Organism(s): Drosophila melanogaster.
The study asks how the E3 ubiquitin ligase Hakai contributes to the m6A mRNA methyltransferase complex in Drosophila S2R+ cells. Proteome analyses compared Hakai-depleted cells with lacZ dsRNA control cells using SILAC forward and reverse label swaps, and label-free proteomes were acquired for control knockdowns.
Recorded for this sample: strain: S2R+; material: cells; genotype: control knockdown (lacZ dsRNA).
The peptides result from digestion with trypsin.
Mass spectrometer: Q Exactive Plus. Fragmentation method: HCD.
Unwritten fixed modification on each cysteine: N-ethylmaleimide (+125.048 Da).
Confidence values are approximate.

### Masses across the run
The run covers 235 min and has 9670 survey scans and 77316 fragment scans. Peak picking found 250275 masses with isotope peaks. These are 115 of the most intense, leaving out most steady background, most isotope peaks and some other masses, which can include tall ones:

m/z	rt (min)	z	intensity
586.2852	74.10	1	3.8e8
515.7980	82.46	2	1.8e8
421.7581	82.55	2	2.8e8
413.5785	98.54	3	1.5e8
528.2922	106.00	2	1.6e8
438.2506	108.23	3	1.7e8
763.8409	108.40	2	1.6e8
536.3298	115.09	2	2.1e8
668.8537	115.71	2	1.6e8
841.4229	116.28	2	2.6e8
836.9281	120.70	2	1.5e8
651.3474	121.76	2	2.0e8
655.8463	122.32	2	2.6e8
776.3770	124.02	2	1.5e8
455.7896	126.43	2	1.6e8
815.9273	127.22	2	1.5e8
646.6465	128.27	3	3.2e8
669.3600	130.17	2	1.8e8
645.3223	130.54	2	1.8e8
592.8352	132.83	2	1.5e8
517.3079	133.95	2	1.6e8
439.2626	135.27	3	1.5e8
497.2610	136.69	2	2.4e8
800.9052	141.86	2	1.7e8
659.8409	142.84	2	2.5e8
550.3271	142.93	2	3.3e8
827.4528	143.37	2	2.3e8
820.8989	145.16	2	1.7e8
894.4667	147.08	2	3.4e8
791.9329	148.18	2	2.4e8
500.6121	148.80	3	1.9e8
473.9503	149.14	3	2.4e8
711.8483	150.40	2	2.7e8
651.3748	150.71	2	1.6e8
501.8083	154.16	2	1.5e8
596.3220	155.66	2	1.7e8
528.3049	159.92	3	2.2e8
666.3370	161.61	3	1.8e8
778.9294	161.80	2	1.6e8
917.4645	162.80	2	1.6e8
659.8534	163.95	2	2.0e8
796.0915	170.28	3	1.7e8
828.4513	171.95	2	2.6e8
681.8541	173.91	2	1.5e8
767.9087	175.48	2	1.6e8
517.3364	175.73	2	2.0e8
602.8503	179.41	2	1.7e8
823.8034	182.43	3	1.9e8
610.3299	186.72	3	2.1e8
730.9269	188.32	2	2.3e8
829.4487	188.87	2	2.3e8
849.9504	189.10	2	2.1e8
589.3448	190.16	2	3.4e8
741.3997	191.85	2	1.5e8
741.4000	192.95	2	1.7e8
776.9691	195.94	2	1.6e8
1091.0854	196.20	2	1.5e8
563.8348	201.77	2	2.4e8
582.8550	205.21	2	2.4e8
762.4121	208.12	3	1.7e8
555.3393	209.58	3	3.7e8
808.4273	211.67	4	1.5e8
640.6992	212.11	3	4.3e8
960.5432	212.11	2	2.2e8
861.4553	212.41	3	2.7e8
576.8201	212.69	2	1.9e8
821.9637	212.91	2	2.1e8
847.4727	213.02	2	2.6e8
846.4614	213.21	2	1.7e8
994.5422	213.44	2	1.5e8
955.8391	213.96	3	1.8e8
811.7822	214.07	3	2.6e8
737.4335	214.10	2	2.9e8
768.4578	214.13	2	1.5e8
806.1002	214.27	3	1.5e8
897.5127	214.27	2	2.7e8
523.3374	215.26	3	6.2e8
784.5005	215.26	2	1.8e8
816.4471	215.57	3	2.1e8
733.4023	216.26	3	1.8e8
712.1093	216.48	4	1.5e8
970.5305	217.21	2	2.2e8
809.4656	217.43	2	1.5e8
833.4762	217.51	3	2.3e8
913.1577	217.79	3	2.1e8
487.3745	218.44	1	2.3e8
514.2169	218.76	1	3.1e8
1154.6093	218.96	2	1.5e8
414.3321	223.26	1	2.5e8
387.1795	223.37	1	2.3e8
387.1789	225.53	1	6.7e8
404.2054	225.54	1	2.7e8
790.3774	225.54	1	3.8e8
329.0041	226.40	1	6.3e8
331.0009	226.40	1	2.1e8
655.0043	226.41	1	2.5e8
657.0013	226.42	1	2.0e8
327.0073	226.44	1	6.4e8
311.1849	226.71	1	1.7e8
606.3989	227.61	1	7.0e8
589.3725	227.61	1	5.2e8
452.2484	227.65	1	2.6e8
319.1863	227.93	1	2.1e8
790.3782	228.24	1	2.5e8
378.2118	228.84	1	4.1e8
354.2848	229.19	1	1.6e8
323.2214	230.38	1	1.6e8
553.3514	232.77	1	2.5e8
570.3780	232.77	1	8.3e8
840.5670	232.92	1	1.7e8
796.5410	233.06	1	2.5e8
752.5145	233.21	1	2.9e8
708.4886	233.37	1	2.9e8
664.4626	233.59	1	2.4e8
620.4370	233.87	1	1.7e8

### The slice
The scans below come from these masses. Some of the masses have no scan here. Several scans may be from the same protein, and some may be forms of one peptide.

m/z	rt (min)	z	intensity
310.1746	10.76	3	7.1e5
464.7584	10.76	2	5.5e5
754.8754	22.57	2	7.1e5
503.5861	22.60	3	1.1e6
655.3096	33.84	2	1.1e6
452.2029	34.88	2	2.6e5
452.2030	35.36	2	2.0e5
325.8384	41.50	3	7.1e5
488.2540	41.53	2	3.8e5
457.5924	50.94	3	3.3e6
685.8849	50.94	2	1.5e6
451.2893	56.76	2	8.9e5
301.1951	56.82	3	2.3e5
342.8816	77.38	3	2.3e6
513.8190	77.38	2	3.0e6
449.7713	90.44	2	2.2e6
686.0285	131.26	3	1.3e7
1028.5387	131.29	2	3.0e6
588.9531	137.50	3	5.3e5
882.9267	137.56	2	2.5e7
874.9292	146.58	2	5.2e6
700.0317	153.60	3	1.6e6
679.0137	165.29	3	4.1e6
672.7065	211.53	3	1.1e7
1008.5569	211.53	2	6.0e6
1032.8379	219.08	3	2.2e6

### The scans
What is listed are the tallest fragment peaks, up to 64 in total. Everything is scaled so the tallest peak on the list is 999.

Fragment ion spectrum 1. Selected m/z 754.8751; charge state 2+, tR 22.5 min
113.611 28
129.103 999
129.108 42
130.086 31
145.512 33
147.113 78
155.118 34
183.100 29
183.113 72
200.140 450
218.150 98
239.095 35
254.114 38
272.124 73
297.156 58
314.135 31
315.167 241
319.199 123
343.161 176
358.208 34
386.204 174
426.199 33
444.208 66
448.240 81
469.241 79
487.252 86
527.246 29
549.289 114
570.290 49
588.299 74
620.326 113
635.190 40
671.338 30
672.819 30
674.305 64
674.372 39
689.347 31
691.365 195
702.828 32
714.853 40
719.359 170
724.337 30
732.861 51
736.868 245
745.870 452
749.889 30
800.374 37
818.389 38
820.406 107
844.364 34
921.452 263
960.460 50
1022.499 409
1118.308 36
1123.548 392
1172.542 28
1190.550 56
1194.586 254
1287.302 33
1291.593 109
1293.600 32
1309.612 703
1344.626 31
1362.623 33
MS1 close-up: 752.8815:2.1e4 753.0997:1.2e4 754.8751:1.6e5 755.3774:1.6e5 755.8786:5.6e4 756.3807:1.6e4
Candidate: AKDATTTEAATETAK - almost certain
Matched peaks:
129.103	y1-H2O
1309.612	y13
745.870	precursor-H2O++
200.140	b2
1022.499	y10
1123.548	y11
921.452	y9
1194.586	y12
315.167	b3
691.365	y7
386.204	b4
719.359	y14++
319.199	y3
549.289	y5
620.326	y6
1291.593	b13
820.406	y8
218.150	y2
487.252	b5
448.240	y4
469.241	b5-H2O
147.113	y1
588.299	b6
272.124	int(EAA)
183.113	b2-NH3
297.156	b3-H2O
1190.550	b12
960.460	b10
570.290	b6-H2O
254.114	int(EAA-H2O)
818.389	b8
800.374	b8-H2O
358.208	a4
1344.626	b14-H2O
130.086	y1-NH3
689.347	b7
672.819	b14-H2O++
671.338	b7-H2O
1172.542	b12-H2O

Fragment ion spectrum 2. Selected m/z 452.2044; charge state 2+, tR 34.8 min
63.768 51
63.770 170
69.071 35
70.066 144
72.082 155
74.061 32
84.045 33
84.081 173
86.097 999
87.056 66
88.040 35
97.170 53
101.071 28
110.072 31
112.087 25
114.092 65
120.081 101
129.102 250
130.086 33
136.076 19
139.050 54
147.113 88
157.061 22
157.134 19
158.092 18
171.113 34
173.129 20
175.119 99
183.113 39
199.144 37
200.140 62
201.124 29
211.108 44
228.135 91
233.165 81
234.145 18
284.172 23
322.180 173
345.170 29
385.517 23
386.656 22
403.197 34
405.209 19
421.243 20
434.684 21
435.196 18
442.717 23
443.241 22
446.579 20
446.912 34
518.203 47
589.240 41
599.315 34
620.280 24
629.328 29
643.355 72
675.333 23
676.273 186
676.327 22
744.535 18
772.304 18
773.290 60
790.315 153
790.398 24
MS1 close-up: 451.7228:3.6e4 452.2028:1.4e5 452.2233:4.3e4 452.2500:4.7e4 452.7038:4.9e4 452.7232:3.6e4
Candidate: INSACDR - almost certain
Matched peaks:
86.097	imm L/I
676.273	y5
790.315	y6
175.119	y1
228.135	b2
87.056	imm N
200.140	a2
773.290	y6-NH3
518.203	y3
211.108	b2-NH3
589.240	y4
88.040	imm D
112.087	imm R-NH3
386.656	y6-H2O++
772.304	y6-H2O
158.092	y1-NH3

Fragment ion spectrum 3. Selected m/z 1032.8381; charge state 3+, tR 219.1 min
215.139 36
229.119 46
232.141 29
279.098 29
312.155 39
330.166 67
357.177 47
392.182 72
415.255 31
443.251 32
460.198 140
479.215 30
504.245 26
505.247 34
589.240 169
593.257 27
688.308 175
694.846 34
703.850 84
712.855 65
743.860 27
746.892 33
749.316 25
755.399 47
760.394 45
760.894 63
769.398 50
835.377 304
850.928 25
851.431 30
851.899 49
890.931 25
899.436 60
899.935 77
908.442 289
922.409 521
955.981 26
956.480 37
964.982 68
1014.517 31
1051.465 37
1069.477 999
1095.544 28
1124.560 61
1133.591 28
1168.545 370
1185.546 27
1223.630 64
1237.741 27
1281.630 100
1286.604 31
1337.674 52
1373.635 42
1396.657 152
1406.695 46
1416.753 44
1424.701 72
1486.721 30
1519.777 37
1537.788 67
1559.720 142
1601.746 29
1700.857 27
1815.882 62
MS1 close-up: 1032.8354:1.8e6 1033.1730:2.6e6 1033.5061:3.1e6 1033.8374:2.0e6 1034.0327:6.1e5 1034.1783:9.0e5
Candidate: LTDLSTGIHGEVNSLYDLVFSFVECGR - almost certain
Matched peaks:
1069.477	y8
922.409	y7
1168.545	y9
835.377	y6
908.442	b17++
688.308	y5
589.240	y4
1396.657	y11
1559.720	y12
460.198	y3
1281.630	y10
703.850	b14-H2O++
899.935	b17-NH3++
1424.701	b14
392.182	int(LYD)
964.982	b18++
330.166	b3
1537.788	b15
712.855	b14++
1223.630	b12
760.894	b15-H2O++ M+1
1815.882	b17
1124.560	b11
899.436	b17-H2O++
1337.674	b13
769.398	b15++
229.119	int(DL)
1406.695	b14-H2O
760.394	b15-H2O++
312.155	b3-H2O
956.480	b18-H2O++ M+1
1051.465	y8-H2O
1519.777	b15-H2O
215.139	b2
443.251	b4
1014.517	b19++
415.255	a4
851.431	b16++ M+1
479.215	int(SLYD)
279.098	int(YD)
232.141	y2
1700.857	b16
955.981	b18-H2O++
850.928	b16++

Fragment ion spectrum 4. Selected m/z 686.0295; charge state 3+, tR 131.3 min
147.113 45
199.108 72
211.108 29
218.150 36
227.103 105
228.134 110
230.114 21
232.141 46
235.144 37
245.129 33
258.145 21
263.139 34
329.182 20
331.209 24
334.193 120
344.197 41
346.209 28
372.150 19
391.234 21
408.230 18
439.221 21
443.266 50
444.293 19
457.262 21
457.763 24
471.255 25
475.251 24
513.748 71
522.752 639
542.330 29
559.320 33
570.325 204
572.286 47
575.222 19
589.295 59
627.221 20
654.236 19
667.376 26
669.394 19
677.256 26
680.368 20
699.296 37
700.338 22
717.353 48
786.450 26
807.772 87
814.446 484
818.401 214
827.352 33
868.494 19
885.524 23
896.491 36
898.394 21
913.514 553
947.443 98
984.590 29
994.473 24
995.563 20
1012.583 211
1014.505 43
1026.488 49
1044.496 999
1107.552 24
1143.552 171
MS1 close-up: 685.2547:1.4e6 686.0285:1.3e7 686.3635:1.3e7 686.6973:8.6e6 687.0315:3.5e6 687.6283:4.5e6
Candidate: KNIDVPFVVPETQNEQAK - almost certain
Matched peaks:
1044.496	y9
522.752	y9++
913.514	b8
814.446	b7
818.401	y7
1012.583	b9
570.325	b5
334.193	b6++
228.134	int(NI)
227.103	int(PE)
947.443	y8
199.108	int(PE-CO)
513.748	y9-H2O++
589.295	y5
443.266	int(VPFV)
1026.488	y9-H2O
717.353	y6
572.286	y10++
147.113	y1
344.197	int(VPF)
699.296	int(PETQNE)
896.491	b8-NH3
218.150	y2
245.129	int(PF)
984.590	a9
542.330	a5
346.209	y3
786.450	a7
667.376	b6
471.255	b4
475.251	y4
457.763	b8++ M+1
885.524	a8
457.262	b8++
230.114	int(TQ)
329.182	y3-NH3
995.563	b9-NH3
372.150	int(QNE)

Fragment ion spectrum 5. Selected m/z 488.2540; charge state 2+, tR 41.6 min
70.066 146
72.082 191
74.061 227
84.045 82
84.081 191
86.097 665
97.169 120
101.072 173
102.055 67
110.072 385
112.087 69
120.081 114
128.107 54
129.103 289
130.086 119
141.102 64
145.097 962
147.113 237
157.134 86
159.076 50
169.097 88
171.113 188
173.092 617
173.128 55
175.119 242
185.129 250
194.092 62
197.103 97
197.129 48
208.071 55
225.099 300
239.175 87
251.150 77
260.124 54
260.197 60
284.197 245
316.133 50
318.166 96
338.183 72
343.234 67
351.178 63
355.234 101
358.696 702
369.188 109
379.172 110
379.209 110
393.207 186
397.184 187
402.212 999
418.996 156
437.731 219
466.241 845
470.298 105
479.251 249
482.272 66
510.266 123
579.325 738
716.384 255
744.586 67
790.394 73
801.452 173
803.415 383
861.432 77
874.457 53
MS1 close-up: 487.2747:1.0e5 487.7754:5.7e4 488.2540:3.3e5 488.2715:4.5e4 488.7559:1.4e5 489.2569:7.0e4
Candidate: TASHLSGFR - almost certain
Matched peaks:
402.212	y7++
145.097	a2
466.241	y4
579.325	y5
358.696	y6++
86.097	imm L/I
173.092	b2
110.072	imm H
803.415	y7
225.099	int(SH)
716.384	y6
479.251	precursor-H2O++
175.119	y1
74.061	a1
437.731	y8++
397.184	b4
393.207	y7-H2O++
510.266	b5
120.081	imm F
379.172	b4-H2O
379.209	y3
369.188	a4
197.103	int(SH-CO)
251.150	int(HL)
338.183	int(SHL)
112.087	imm R-NH3
482.272	a5
260.124	b3
874.457	y8
159.076	int(AS)

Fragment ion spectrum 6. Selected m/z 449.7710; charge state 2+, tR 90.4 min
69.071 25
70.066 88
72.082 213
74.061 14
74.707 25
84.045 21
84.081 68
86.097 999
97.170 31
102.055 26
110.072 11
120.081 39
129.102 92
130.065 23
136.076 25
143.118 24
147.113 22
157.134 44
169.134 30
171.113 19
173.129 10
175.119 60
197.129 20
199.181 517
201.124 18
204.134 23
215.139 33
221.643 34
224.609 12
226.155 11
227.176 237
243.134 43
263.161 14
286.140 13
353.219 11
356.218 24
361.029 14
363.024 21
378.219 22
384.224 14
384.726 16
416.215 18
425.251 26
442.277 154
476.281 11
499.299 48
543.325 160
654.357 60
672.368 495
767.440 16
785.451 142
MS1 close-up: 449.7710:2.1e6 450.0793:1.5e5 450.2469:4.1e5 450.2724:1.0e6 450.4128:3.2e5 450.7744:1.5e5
Candidate: ILETPGLR - almost certain
Matched peaks:
86.097	imm L/I
199.181	a2
672.368	y6
227.176	b2
543.325	y5
442.277	y4
785.451	y7
70.066	imm P
175.119	y1
654.357	y6-H2O
243.134	int(LE)
221.643	y4++
215.139	int(LE-CO)
102.055	imm E
425.251	y4-NH3
356.218	b3
143.118	int(GL-CO)
84.045	imm E-H2O
171.113	int(GL)
767.440	y7-H2O
74.061	imm T
384.224	y7-H2O++
263.161	y5-H2O++

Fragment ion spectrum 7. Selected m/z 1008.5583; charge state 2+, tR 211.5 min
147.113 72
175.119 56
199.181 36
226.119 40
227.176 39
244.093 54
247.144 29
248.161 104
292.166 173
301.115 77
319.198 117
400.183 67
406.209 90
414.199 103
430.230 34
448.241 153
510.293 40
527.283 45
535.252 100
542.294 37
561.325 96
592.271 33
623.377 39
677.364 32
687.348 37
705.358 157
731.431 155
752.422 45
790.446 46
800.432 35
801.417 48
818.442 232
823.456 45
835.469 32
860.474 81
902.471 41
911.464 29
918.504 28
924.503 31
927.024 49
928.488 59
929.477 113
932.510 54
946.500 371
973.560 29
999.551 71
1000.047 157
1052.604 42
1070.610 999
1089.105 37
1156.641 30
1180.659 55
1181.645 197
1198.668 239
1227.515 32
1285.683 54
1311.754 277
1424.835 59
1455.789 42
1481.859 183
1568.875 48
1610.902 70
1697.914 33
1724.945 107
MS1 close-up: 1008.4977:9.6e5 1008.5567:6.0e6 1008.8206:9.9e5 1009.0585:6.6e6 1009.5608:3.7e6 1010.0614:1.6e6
Candidate: YKNEGLLQPLEGLIEATK - almost certain
Matched peaks:
1070.610	y10
946.500	b8
1311.754	y12
1198.668	y11
818.442	b7
1181.645	y11-NH3
1481.859	y14
292.166	b2
1000.047	precursor-NH3++
705.358	b6
731.431	y7
448.241	y4
319.198	y3
929.477	b8-NH3
1724.945	y16
248.161	y2
414.199	int(NEGL)
535.252	b4
561.325	y5
406.209	b3
860.474	y8
301.115	int(NEG)
147.113	y1
999.551	precursor-H2O++
1610.902	y15
928.488	b8-H2O
1424.835	y13
1180.659	y11-H2O
244.093	int(NE)
1285.683	b11
927.024	y17++
801.417	b7-NH3
1568.875	b14
790.446	a7
1052.604	y10-H2O
1455.789	b13
226.119	int(QP)
510.293	int(PLEGL)
623.377	int(PLEGLI)
227.176	int(LL)
687.348	b6-H2O
199.181	int(LL-CO)
800.432	b7-H2O
430.230	y4-H2O
592.271	b5
1697.914	b15
677.364	a6
1156.641	b10
973.560	y9
918.504	y17-NH3++

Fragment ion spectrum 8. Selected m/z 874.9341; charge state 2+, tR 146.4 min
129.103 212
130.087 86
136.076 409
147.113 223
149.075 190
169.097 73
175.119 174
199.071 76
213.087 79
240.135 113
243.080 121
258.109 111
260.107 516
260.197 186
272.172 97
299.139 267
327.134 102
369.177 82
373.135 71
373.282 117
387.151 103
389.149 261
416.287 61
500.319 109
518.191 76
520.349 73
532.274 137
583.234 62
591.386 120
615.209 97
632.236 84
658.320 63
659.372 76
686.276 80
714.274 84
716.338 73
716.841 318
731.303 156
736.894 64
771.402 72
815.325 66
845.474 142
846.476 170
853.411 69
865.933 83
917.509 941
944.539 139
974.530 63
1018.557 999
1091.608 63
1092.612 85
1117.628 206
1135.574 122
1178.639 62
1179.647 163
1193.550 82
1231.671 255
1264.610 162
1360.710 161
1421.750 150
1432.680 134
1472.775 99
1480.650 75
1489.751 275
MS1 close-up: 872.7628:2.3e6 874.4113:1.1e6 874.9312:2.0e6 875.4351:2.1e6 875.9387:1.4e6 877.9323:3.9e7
Candidate: MQEENVTPNDAFLLK - almost certain
Matched peaks:
1018.557	y9
917.509	y8
260.107	b2
1489.751	y13
389.149	b3
1231.671	y11
147.113	y1
129.103	y1-H2O
1117.628	y10
260.197	y2
1360.710	y12
731.303	b6
243.080	b2-NH3
591.386	y5
373.282	y3
258.109	int(QE)
387.151	int(QEE)
615.209	b5-NH3
130.087	y1-NH3
714.274	b6-NH3
632.236	b5
865.933	precursor-H2O++
518.191	b4
520.349	y4
373.135	int(EEN)
815.325	b7-NH3
658.320	int(PNDAFL)

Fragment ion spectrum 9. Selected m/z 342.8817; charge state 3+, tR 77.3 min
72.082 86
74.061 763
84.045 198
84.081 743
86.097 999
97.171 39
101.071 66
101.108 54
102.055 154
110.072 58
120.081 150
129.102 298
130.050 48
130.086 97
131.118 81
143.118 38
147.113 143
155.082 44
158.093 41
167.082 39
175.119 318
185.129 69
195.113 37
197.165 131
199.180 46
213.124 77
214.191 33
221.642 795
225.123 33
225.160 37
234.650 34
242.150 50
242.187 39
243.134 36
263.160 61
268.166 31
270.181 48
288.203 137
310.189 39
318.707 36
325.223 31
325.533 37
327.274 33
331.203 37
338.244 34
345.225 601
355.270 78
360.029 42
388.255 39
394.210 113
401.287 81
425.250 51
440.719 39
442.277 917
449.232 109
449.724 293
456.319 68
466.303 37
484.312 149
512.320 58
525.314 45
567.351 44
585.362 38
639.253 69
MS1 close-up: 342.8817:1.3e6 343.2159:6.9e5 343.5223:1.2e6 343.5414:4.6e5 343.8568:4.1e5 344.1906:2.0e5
Compared with scan 6, this peptide measures about 128.10 Da heavier. Recurring here: scan 6's y1, y4 and y4++. Moved by the same mass: that scan's b2 to 355.270 (b3 here), b3 to 484.312 (b4 here).
Candidate: KILETPGLR - almost certain
Matched peaks:
86.097	imm L/I
442.277	y4
221.642	y4++
74.061	imm T
84.081	imm K-NH3
345.225	y3
175.119	y1
84.045	imm E-H2O
102.055	imm E
484.312	b4
288.203	y2
355.270	b3
456.319	a4
263.160	y5-H2O++
101.108	a1
425.250	y4-NH3
525.314	y5-H2O
155.082	int(PG)
567.351	b5-H2O
158.093	y1-NH3
242.187	b2
585.362	b5
466.303	b4-H2O
225.160	b2-NH3
243.134	int(LE)
338.244	b3-NH3
225.123	int(LE-H2O)
214.191	a2
327.274	a3
268.166	int(PGL)

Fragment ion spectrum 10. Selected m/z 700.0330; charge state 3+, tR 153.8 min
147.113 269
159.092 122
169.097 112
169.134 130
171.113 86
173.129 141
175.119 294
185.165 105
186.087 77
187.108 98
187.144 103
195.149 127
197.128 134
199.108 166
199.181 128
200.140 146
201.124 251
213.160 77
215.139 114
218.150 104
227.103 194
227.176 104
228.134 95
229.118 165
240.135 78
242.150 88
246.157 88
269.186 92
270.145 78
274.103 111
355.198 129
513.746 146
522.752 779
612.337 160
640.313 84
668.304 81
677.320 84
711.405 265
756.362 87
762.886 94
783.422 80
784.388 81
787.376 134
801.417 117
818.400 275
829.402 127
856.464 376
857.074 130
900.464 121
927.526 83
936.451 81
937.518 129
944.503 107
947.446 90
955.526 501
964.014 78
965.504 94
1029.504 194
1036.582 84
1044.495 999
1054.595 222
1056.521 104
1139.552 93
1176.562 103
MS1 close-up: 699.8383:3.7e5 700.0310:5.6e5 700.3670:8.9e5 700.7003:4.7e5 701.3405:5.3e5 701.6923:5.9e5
Relative to scan 4, this peptide measures about 42.01 Da heavier. Recurring here: that scan's y1, y2, y7, y8, y9 and y9++. Moved by the same mass, divided by the ion's charge: that scan's b5 to 612.337, b6++ to 355.198, b7 to 856.464, b8 to 955.526, b9 to 1054.595.
Candidate: (+42.01)-KNIDVPFVVPETQNEQAK - more likely than not
Matched peaks:
1044.495	y9
522.752	y9++
955.526	b8
856.464	b7
818.400	y7
147.113	y1
201.124	y2-NH3
1054.595	b9
227.103	int(PE)
199.108	int(PE-CO)
229.118	int(ID)
612.337	b5
513.746	y9-H2O++
200.140	y2-H2O
197.128	int(VP)
169.134	int(VP-CO)
355.198	b6++
937.518	b8-H2O
218.150	y2
228.134	int(NI)
947.446	y8
171.113	b1
1036.582	b9-H2O
927.526	a8

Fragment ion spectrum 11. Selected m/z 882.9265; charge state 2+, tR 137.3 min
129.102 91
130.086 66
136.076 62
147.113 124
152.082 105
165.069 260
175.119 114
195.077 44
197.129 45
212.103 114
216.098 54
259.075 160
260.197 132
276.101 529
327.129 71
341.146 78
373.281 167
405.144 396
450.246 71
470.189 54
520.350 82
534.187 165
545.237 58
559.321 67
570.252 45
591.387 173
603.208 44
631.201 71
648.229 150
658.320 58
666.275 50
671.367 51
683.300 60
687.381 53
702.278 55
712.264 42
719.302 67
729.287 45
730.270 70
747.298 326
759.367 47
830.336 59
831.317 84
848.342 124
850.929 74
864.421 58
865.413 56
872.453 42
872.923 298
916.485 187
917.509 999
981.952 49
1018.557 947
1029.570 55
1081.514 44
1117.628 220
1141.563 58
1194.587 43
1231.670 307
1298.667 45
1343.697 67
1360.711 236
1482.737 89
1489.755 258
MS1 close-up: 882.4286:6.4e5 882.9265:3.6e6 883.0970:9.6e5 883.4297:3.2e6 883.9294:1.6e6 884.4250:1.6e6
Relative to scan 8, this peptide measures about 15.98 Da heavier. The peaks in common include that scan's y4, y5, y8, y9, y10, y11, y12 and y13. Moved by the same mass: that scan's b3 to 405.144, b4 to 534.187, b5 to 648.229, b6 to 747.298.
Candidate: M(+15.99)QEENVTPNDAFLLK - almost certain
Matched peaks:
917.509	y8
1018.557	y9
276.101	b2
405.144	b3
747.298	b6
1231.670	y11
1489.755	y13
1360.711	y12
1117.628	y10
591.387	y5
373.281	y3
534.187	b4
259.075	b2-NH3
648.229	b5
260.197	y2
147.113	y1
848.342	b7
212.103	b2-CH4SO
129.102	y1-H2O
831.317	b7-NH3
520.350	y4
341.146	b3-CH4SO
850.929	precursor-CH4SO++
327.129	int(PND)
631.201	b5-NH3
730.270	b6-NH3
559.321	y10++
719.302	a6
130.086	y1-NH3
683.300	b6-CH4SO
830.336	b7-H2O
545.237	int(PNDAF)
658.320	int(PNDAFL)
470.189	b4-CH4SO
729.287	b6-H2O

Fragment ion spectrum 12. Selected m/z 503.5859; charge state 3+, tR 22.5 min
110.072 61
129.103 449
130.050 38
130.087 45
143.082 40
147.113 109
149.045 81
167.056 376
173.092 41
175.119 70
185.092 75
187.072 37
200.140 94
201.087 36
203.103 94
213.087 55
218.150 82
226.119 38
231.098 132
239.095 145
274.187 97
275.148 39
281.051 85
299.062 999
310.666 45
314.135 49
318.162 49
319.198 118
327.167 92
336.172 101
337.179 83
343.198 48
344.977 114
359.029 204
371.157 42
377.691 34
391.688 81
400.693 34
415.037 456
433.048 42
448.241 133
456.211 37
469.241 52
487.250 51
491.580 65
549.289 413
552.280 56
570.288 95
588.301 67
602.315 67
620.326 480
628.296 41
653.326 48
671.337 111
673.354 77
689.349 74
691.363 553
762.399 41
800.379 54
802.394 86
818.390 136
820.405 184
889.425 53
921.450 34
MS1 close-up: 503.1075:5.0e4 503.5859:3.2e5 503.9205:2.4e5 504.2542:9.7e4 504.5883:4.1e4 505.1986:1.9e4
Same neutral mass as scan 1, in a different charge state and at about the same time. The peaks in common include that scan's y2, y3, y4, y5, y6, y7, y8 and y9.
Candidate: AKDATTTEAATETAK - almost certain
Matched peaks:
691.363	y7
620.326	y6
129.103	y1-H2O
549.289	y5
820.405	y8
818.390	b8
448.241	y4
231.098	int(TE)
319.198	y3
671.337	b7-H2O
147.113	y1
336.172	b7-H2O++
570.288	b6-H2O
200.140	b2
203.103	int(TT)
802.394	y8-H2O
337.179	y7-H2O++
218.150	y2
673.354	y7-H2O
185.092	b4-NH3++
689.349	b7
588.301	b6
602.315	y6-H2O
213.087	int(TE-H2O)
800.379	b8-H2O
889.425	b9
469.241	b5-H2O
487.250	b5
130.087	y1-NH3
310.666	y6++
173.092	int(AT)
143.082	int(AA)
275.148	y5++
187.072	int(DA)
201.087	int(EA)
921.450	y9
400.693	b8-H2O++

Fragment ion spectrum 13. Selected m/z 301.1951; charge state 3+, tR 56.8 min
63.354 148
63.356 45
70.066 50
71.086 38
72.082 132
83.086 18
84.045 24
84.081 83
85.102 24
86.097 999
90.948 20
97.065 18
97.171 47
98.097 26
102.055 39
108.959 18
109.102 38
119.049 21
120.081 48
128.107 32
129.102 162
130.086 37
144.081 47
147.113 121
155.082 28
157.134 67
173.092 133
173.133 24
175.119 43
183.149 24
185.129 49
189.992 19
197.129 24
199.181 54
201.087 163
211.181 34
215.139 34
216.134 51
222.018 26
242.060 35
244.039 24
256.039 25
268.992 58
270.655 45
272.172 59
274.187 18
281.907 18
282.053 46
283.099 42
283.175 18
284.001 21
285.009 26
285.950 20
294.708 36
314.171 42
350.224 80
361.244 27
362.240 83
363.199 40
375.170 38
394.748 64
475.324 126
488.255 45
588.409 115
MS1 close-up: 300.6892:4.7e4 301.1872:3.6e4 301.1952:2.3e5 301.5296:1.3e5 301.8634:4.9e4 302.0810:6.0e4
Candidate: LAEILSKK - almost certain
Matched peaks:
86.097	imm L/I
201.087	int(AE)
129.102	y1-H2O
173.092	int(AE-CO)
475.324	y4
147.113	y1
588.409	y5
362.240	y3
84.081	imm K-NH3
350.224	y6-H2O++
157.134	a2
394.748	y7++
216.134	int(SK)
185.129	b2
314.171	b3
102.055	imm E
130.086	y1-NH3
294.708	y5++
84.045	imm E-H2O

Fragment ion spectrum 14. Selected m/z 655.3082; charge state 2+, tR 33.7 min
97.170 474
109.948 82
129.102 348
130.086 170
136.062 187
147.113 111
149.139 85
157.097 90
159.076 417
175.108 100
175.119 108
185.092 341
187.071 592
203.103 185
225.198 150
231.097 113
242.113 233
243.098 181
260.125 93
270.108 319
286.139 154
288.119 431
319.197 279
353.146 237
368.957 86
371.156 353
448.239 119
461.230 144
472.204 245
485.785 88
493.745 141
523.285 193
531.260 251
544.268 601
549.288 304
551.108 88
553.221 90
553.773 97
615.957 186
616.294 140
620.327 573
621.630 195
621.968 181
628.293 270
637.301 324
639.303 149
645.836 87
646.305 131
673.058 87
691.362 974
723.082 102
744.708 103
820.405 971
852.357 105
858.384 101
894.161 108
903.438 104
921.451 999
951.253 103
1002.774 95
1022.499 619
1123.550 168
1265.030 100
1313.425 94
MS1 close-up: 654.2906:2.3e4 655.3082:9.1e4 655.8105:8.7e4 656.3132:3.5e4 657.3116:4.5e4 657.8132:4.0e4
Compared with scan 1, this peptide measures about 199.13 Da lighter. The peaks in common include scan 1's y4, y5, y6, y7, y8, y9, y10 and y11. Shifted by that mass: scan 1's b4 to 187.071 (b2 here), b5 to 288.119 (b3 here).
Candidate: DATTTEAATETAK - almost certain
Matched peaks:
921.451	y9
691.362	y7
820.405	y8
1022.499	y10
187.071	b2
620.327	y6
288.119	b3
159.076	a2
371.156	b4-H2O
129.102	y1-H2O
185.092	int(TT-H2O)
270.108	b3-H2O
549.288	y5
319.197	y3
472.204	b5-H2O
203.103	int(TT)
130.086	y1-NH3
1123.550	y11
461.230	y9++
646.305	precursor-H2O++
448.239	y4
231.097	int(TE)
147.113	y1
903.438	y9-H2O
175.108	int(TT-CO)
260.125	a3

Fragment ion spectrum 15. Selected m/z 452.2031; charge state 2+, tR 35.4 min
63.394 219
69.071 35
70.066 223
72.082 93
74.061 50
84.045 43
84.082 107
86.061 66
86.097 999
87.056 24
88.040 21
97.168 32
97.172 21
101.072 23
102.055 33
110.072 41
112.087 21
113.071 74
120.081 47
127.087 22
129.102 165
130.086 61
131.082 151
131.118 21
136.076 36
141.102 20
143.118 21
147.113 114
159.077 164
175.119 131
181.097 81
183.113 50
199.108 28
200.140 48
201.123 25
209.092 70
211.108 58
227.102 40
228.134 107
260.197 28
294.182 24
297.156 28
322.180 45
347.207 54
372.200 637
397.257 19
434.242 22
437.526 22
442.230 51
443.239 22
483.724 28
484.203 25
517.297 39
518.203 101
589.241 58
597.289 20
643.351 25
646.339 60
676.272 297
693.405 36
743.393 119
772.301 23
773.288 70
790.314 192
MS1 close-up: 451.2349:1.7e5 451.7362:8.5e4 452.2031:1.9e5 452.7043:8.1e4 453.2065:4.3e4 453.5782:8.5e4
The same precursor as scan 2. The peaks in common include scan 2's b2, y1, y3, y4, y5 and y6.
Candidate: INSACDR - almost certain
Matched peaks:
86.097	imm L/I
676.272	y5
790.314	y6
175.119	y1
228.134	b2
518.203	y3
773.288	y6-NH3
589.241	y4
211.108	b2-NH3
200.140	a2
297.156	b3-H2O
87.056	imm N
772.301	y6-H2O
112.087	imm R-NH3
88.040	imm D

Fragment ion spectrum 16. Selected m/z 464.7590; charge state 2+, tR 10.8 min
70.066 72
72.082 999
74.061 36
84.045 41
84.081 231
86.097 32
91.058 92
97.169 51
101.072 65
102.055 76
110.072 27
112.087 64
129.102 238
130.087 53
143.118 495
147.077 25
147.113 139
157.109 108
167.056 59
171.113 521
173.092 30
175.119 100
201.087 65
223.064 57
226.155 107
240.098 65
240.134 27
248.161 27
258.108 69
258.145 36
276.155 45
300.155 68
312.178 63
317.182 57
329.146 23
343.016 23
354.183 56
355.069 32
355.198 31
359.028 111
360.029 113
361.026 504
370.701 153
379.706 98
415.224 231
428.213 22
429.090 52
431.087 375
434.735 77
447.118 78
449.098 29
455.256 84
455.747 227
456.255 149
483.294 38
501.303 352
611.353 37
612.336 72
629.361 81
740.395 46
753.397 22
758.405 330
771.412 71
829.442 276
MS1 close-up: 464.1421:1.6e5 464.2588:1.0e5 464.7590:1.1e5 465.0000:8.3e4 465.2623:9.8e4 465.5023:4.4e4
Candidate: VAEQPKEK - almost certain
Matched peaks:
72.082	imm V
171.113	b2
143.118	a2
501.303	y4
758.405	y6
829.442	y7
129.102	y1-H2O
84.081	imm K-NH3
415.224	y7++
370.701	y6-H2O++
147.113	y1
226.155	int(PK)
379.706	y6++
629.361	y5
102.055	imm E
612.336	y5-NH3
70.066	imm P
258.108	int(EQ)
300.155	b3
201.087	int(AE)
240.098	int(EQ-H2O)
101.072	imm Q
130.087	y1-NH3
740.395	y6-H2O
276.155	y2
84.045	imm E-H2O
483.294	y4-H2O
611.353	y5-H2O
258.145	y2-H2O
355.198	int(PKE)
173.092	int(AE-CO)
329.146	int(AEQ)
428.213	b4

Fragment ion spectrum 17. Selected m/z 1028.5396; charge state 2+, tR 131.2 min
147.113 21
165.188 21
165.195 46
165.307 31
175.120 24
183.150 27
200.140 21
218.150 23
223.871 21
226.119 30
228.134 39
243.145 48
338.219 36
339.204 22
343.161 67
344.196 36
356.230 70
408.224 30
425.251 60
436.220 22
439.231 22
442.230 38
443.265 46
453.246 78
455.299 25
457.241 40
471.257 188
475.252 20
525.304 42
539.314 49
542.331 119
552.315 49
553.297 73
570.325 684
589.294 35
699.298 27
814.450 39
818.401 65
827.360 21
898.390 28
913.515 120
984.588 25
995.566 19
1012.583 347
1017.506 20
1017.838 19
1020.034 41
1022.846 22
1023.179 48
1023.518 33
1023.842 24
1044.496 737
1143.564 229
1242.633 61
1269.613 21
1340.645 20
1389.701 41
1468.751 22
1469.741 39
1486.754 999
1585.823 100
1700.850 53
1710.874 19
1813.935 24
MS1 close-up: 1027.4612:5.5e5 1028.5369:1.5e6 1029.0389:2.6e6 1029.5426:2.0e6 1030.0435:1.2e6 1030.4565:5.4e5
The same neutral mass as scan 4, at another charge and at about the same time. Shared peaks include that scan's b8, b9, y1, y2, y4, y5, y7 and y9.
Candidate: KNIDVPFVVPETQNEQAK - almost certain
Matched peaks:
1486.754	y13
1044.496	y9
570.325	b5
1012.583	b9
1143.564	y10
471.257	b4
913.515	b8
542.331	a5
1585.823	y14
453.246	b4-H2O
553.297	b5-NH3
356.230	b3
343.161	int(NID)
818.401	y7
1242.633	y11
1700.850	y15
552.315	b5-H2O
243.145	b2
443.265	a4
1020.034	precursor-NH3++
1389.701	y12
457.241	y4-H2O
814.450	b7
1469.741	y13-NH3
228.134	int(NI)
442.230	int(NIDV)
344.196	int(VPF)
338.219	b3-H2O
589.294	y5
226.119	b2-NH3
699.298	int(PETQNE)
984.588	a9
1813.935	y16
218.150	y2
1468.751	y13-H2O
339.204	b3-NH3
147.113	y1
200.140	y2-H2O
475.252	y4
995.566	b9-NH3
1710.874	b15

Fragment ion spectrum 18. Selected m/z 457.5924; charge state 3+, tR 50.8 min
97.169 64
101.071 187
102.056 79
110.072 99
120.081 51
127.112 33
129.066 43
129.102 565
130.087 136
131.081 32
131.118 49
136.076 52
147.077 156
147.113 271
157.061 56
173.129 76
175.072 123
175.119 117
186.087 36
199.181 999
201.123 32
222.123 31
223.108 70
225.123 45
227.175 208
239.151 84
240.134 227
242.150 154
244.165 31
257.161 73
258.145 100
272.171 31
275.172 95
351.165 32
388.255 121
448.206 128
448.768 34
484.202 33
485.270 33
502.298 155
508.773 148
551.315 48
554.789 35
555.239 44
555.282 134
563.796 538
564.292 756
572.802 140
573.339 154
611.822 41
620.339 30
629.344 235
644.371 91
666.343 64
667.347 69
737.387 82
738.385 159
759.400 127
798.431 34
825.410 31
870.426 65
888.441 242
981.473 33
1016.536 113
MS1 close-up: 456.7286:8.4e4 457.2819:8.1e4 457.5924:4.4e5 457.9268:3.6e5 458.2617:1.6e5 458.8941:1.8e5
Candidate: LIQKEDAANLQK - almost certain
Matched peaks:
199.181	a2
564.292	y10-NH3++
129.102	y1-H2O
563.796	y10-H2O++
147.113	y1
888.441	y8
629.344	y11++
227.175	b2
101.071	imm Q
502.298	y4
242.150	int(IQ)
573.339	y5
508.773	y9++
572.802	y10++
130.087	y1-NH3
759.400	y7
388.255	y3
1016.536	y9
258.145	y2-NH3
275.172	y2
644.371	y6
102.056	imm E
257.161	y2-H2O
870.426	y8-H2O
186.087	int(AN)
798.431	b7
485.270	y4-NH3
620.339	y11-H2O++

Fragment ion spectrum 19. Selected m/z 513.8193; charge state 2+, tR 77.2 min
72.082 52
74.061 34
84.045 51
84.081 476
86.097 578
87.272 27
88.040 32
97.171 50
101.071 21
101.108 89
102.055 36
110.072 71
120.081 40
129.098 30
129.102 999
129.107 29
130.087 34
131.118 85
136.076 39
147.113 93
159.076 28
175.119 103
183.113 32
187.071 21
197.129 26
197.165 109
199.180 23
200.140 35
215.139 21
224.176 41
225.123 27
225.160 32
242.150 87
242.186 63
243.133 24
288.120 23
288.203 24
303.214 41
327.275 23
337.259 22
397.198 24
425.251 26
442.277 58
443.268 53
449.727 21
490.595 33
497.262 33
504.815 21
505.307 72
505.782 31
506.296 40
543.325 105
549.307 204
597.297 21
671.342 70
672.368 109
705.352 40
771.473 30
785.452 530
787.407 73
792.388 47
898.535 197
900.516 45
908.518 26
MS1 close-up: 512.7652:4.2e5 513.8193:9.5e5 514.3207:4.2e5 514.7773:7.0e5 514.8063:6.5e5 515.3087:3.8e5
Same neutral mass as scan 9, at another charge and at about the same time. Recurring here: that scan's b2, y1, y2 and y4.
Candidate: KILETPGLR - almost certain
Matched peaks:
86.097	imm L/I
785.452	y7
84.081	imm K-NH3
898.535	y8
672.368	y6
543.325	y5
175.119	y1
101.108	a1
505.307	precursor-NH3++
242.186	b2
442.277	y4
84.045	imm E-H2O
224.176	b2-H2O
102.055	imm E
74.061	imm T
225.160	b2-NH3
425.251	y4-NH3
288.203	y2
327.275	a3
337.259	b3-H2O
504.815	precursor-H2O++

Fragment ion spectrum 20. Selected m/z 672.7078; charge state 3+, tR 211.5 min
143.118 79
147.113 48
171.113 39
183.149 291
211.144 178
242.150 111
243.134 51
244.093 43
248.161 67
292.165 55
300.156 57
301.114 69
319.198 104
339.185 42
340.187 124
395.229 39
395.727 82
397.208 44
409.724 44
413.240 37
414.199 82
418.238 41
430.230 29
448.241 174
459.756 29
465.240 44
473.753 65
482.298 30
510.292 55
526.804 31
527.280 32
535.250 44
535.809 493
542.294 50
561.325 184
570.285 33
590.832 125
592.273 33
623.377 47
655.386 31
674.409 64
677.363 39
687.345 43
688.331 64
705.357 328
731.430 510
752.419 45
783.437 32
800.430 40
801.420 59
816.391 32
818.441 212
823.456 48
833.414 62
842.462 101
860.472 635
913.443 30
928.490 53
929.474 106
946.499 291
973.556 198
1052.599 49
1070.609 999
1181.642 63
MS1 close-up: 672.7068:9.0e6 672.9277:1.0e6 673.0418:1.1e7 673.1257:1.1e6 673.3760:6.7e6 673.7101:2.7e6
The same neutral mass as scan 7, at another charge and at about the same time. Shared peaks include that scan's y2, y3, y4, y5, y7, y8, y9 and y10.
Candidate: YKNEGLLQPLEGLIEATK - almost certain
Matched peaks:
1070.609	y10
860.472	y8
731.430	y7
535.809	y10++
705.357	b6
183.149	int(PL-CO)
946.499	b8
818.441	b7
973.556	y9
561.325	y5
211.144	int(PL)
448.241	y4
590.832	y11-H2O++
340.187	int(PLE)
242.150	int(LQ)
929.474	b8-NH3
319.198	y3
842.462	y8-H2O
414.199	int(NEGL)
143.118	int(GL-CO)
301.114	int(NEG)
248.161	y2
473.753	b8++
674.409	y6
688.331	b6-NH3
1181.642	y11-NH3
801.420	b7-NH3
300.156	int(EGL)
292.165	b2
510.292	int(PLEGL)
928.490	b8-H2O
243.134	int(LE)
1052.599	y10-H2O
147.113	y1
623.377	int(PLEGLI)
535.250	b4
397.208	int(PLEG)
409.724	b7++
465.240	b8-NH3++
244.093	int(NE)
687.345	b6-H2O
800.430	b7-H2O
677.363	a6
171.113	int(GL)
413.240	int(EGLL)
592.273	b5
526.804	y10-H2O++
430.230	y4-H2O

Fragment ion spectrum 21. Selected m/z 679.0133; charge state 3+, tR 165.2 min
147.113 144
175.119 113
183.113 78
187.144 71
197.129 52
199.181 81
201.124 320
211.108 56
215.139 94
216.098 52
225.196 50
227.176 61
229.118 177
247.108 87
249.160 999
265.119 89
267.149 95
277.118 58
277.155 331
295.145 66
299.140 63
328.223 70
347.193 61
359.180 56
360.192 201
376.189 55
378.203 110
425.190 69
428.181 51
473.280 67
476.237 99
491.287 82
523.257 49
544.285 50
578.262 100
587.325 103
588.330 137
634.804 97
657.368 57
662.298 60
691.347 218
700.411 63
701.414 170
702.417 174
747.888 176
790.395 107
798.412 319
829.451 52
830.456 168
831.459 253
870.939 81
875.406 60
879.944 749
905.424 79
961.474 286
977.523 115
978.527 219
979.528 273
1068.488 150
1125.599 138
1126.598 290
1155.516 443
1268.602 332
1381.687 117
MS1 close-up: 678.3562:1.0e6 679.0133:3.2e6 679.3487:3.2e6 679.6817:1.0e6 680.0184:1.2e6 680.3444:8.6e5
Candidate: IYYTLLLSYDKADEAEK - almost certain
Matched peaks:
249.160	a2
879.944	y15++
1155.516	y10
1268.602	y11
277.155	b2
201.124	int(LS)
798.412	y14++
961.474	y16++
691.347	y12++
360.192	int(YTL-H2O)
747.888	y13++
1068.488	y9
147.113	y1
1381.687	y12
378.203	int(YTL)
790.395	y7
578.262	y10++
476.237	y4
634.804	y11++
215.139	int(TL)
265.119	int(YT)
247.108	int(YT-H2O)
491.287	int(YTLL)
870.939	y15-H2O++
199.181	int(LL-CO)
905.424	y8
183.113	int(LS-H2O)
187.144	int(TL-CO)
328.223	int(TLL)
227.176	int(LL)
347.193	y3
662.298	y6
197.129	int(TL-H2O)
428.181	int(YYT)
523.257	b4-H2O

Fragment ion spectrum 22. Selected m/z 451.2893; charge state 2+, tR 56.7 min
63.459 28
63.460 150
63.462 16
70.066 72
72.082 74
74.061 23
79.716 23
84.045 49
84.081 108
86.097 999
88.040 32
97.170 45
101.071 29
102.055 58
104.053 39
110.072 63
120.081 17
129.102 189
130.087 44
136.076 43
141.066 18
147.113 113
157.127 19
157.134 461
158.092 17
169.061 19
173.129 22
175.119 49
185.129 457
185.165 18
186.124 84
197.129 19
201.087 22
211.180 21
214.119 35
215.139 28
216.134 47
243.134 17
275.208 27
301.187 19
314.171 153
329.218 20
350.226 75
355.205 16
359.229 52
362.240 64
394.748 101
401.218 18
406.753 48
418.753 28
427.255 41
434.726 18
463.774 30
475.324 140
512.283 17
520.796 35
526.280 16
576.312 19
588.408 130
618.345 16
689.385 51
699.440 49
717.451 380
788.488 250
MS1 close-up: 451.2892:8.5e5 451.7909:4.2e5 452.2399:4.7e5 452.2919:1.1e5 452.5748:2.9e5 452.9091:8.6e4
The same neutral mass as scan 13, at another charge and at about the same time. Shared peaks include that scan's b2, b3, y1, y3, y4, y5 and y7++.
Candidate: LAEILSKK - almost certain
Matched peaks:
86.097	imm L/I
157.134	a2
185.129	b2
717.451	y6
788.488	y7
129.102	y1-H2O
314.171	b3
475.324	y4
588.408	y5
147.113	y1
84.081	imm K-NH3
394.748	y7++
350.226	y6-H2O++
362.240	y3
102.055	imm E
359.229	y6++
699.440	y6-H2O
84.045	imm E-H2O
216.134	int(SK)
130.087	y1-NH3
427.255	b4
215.139	int(EI-CO)
275.208	y2
201.087	int(AE)
329.218	int(LSK)
243.134	int(EI)

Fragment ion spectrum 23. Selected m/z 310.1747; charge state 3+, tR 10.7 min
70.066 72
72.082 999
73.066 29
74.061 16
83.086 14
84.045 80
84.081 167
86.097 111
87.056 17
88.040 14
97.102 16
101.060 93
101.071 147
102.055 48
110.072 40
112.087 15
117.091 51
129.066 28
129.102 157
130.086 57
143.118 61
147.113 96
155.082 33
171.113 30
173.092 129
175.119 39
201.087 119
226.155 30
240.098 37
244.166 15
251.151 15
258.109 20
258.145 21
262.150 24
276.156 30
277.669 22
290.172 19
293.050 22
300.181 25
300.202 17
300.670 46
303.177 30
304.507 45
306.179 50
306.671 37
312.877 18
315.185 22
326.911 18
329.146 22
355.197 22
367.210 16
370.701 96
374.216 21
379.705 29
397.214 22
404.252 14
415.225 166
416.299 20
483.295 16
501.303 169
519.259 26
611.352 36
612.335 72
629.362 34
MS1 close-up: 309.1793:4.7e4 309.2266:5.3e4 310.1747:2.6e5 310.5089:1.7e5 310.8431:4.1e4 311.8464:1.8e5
Same neutral mass as scan 16, in a different charge state and at about the same time. Shared peaks include that scan's b2, y1, y2, y4, y5, y6++ and y7++.
Candidate: VAEQPKEK - almost certain
Matched peaks:
72.082	imm V
501.303	y4
84.081	imm K-NH3
415.225	y7++
129.102	y1-H2O
101.071	imm Q
173.092	int(AE-CO)
201.087	int(AE)
147.113	y1
370.701	y6-H2O++
84.045	imm E-H2O
612.335	y5-NH3
70.066	imm P
143.118	a2
130.086	y1-NH3
306.179	y5-H2O++
102.055	imm E
306.671	y5-NH3++
240.098	int(EQ-H2O)
611.352	y5-H2O
629.362	y5
276.156	y2
171.113	b2
226.155	int(PK)
379.705	y6++
315.185	y5++
329.146	int(AEQ)
355.197	int(PKE)
258.145	y2-H2O
258.109	int(EQ)
74.061	y1++
483.295	y4-H2O
404.252	y3

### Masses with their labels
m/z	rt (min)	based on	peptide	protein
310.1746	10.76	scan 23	VAEQPKEK	bsf
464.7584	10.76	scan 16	VAEQPKEK	bsf
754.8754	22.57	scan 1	AKDATTTEAATETAK	bsf
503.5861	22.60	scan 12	AKDATTTEAATETAK	bsf
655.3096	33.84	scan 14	DATTTEAATETAK	bsf
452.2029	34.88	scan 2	INSACDR	bsf
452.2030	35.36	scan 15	INSACDR	bsf
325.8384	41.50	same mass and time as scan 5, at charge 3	TASHLSGFR	bsf
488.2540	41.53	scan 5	TASHLSGFR	bsf
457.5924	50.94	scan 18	LIQKEDAANLQK	bsf
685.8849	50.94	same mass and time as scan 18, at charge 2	LIQKEDAANLQK	bsf
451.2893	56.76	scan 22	LAEILSKK	bsf
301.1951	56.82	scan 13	LAEILSKK	bsf
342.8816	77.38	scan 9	KILETPGLR	bsf
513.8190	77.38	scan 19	KILETPGLR	bsf
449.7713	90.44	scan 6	ILETPGLR	bsf
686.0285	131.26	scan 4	KNIDVPFVVPETQNEQAK	bsf
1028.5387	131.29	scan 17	KNIDVPFVVPETQNEQAK	bsf
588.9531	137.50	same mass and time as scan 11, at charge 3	M(+15.99)QEENVTPNDAFLLK	bsf
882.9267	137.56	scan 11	M(+15.99)QEENVTPNDAFLLK	bsf
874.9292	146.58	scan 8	MQEENVTPNDAFLLK	bsf
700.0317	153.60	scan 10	(+42.01)-KNIDVPFVVPETQNEQAK (uncertain)	bsf, if the peptide is right
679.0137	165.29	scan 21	IYYTLLLSYDKADEAEK	bsf
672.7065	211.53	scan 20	YKNEGLLQPLEGLIEATK	bsf
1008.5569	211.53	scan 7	YKNEGLLQPLEGLIEATK	bsf
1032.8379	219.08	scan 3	LTDLSTGIHGEVNSLYDLVFSFVECGR	bsf

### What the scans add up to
- Scans 1, 2, 3, 4, 5, 6, 7, 8, 9, 11, 12, 13, 14, 15, 16, 17, 18, 19, 20, 21, 22 and 23: 14 peptides of Leucine-rich PPR motif-containing protein, mitochondrial (bsf, Q9VJ86). These scans cover residues 868-906, 912-920, 926-950, 960-976, 984-1023, 1029-1051 and 1068-1076 of its 1412 residues. Scan 10 may belong here too.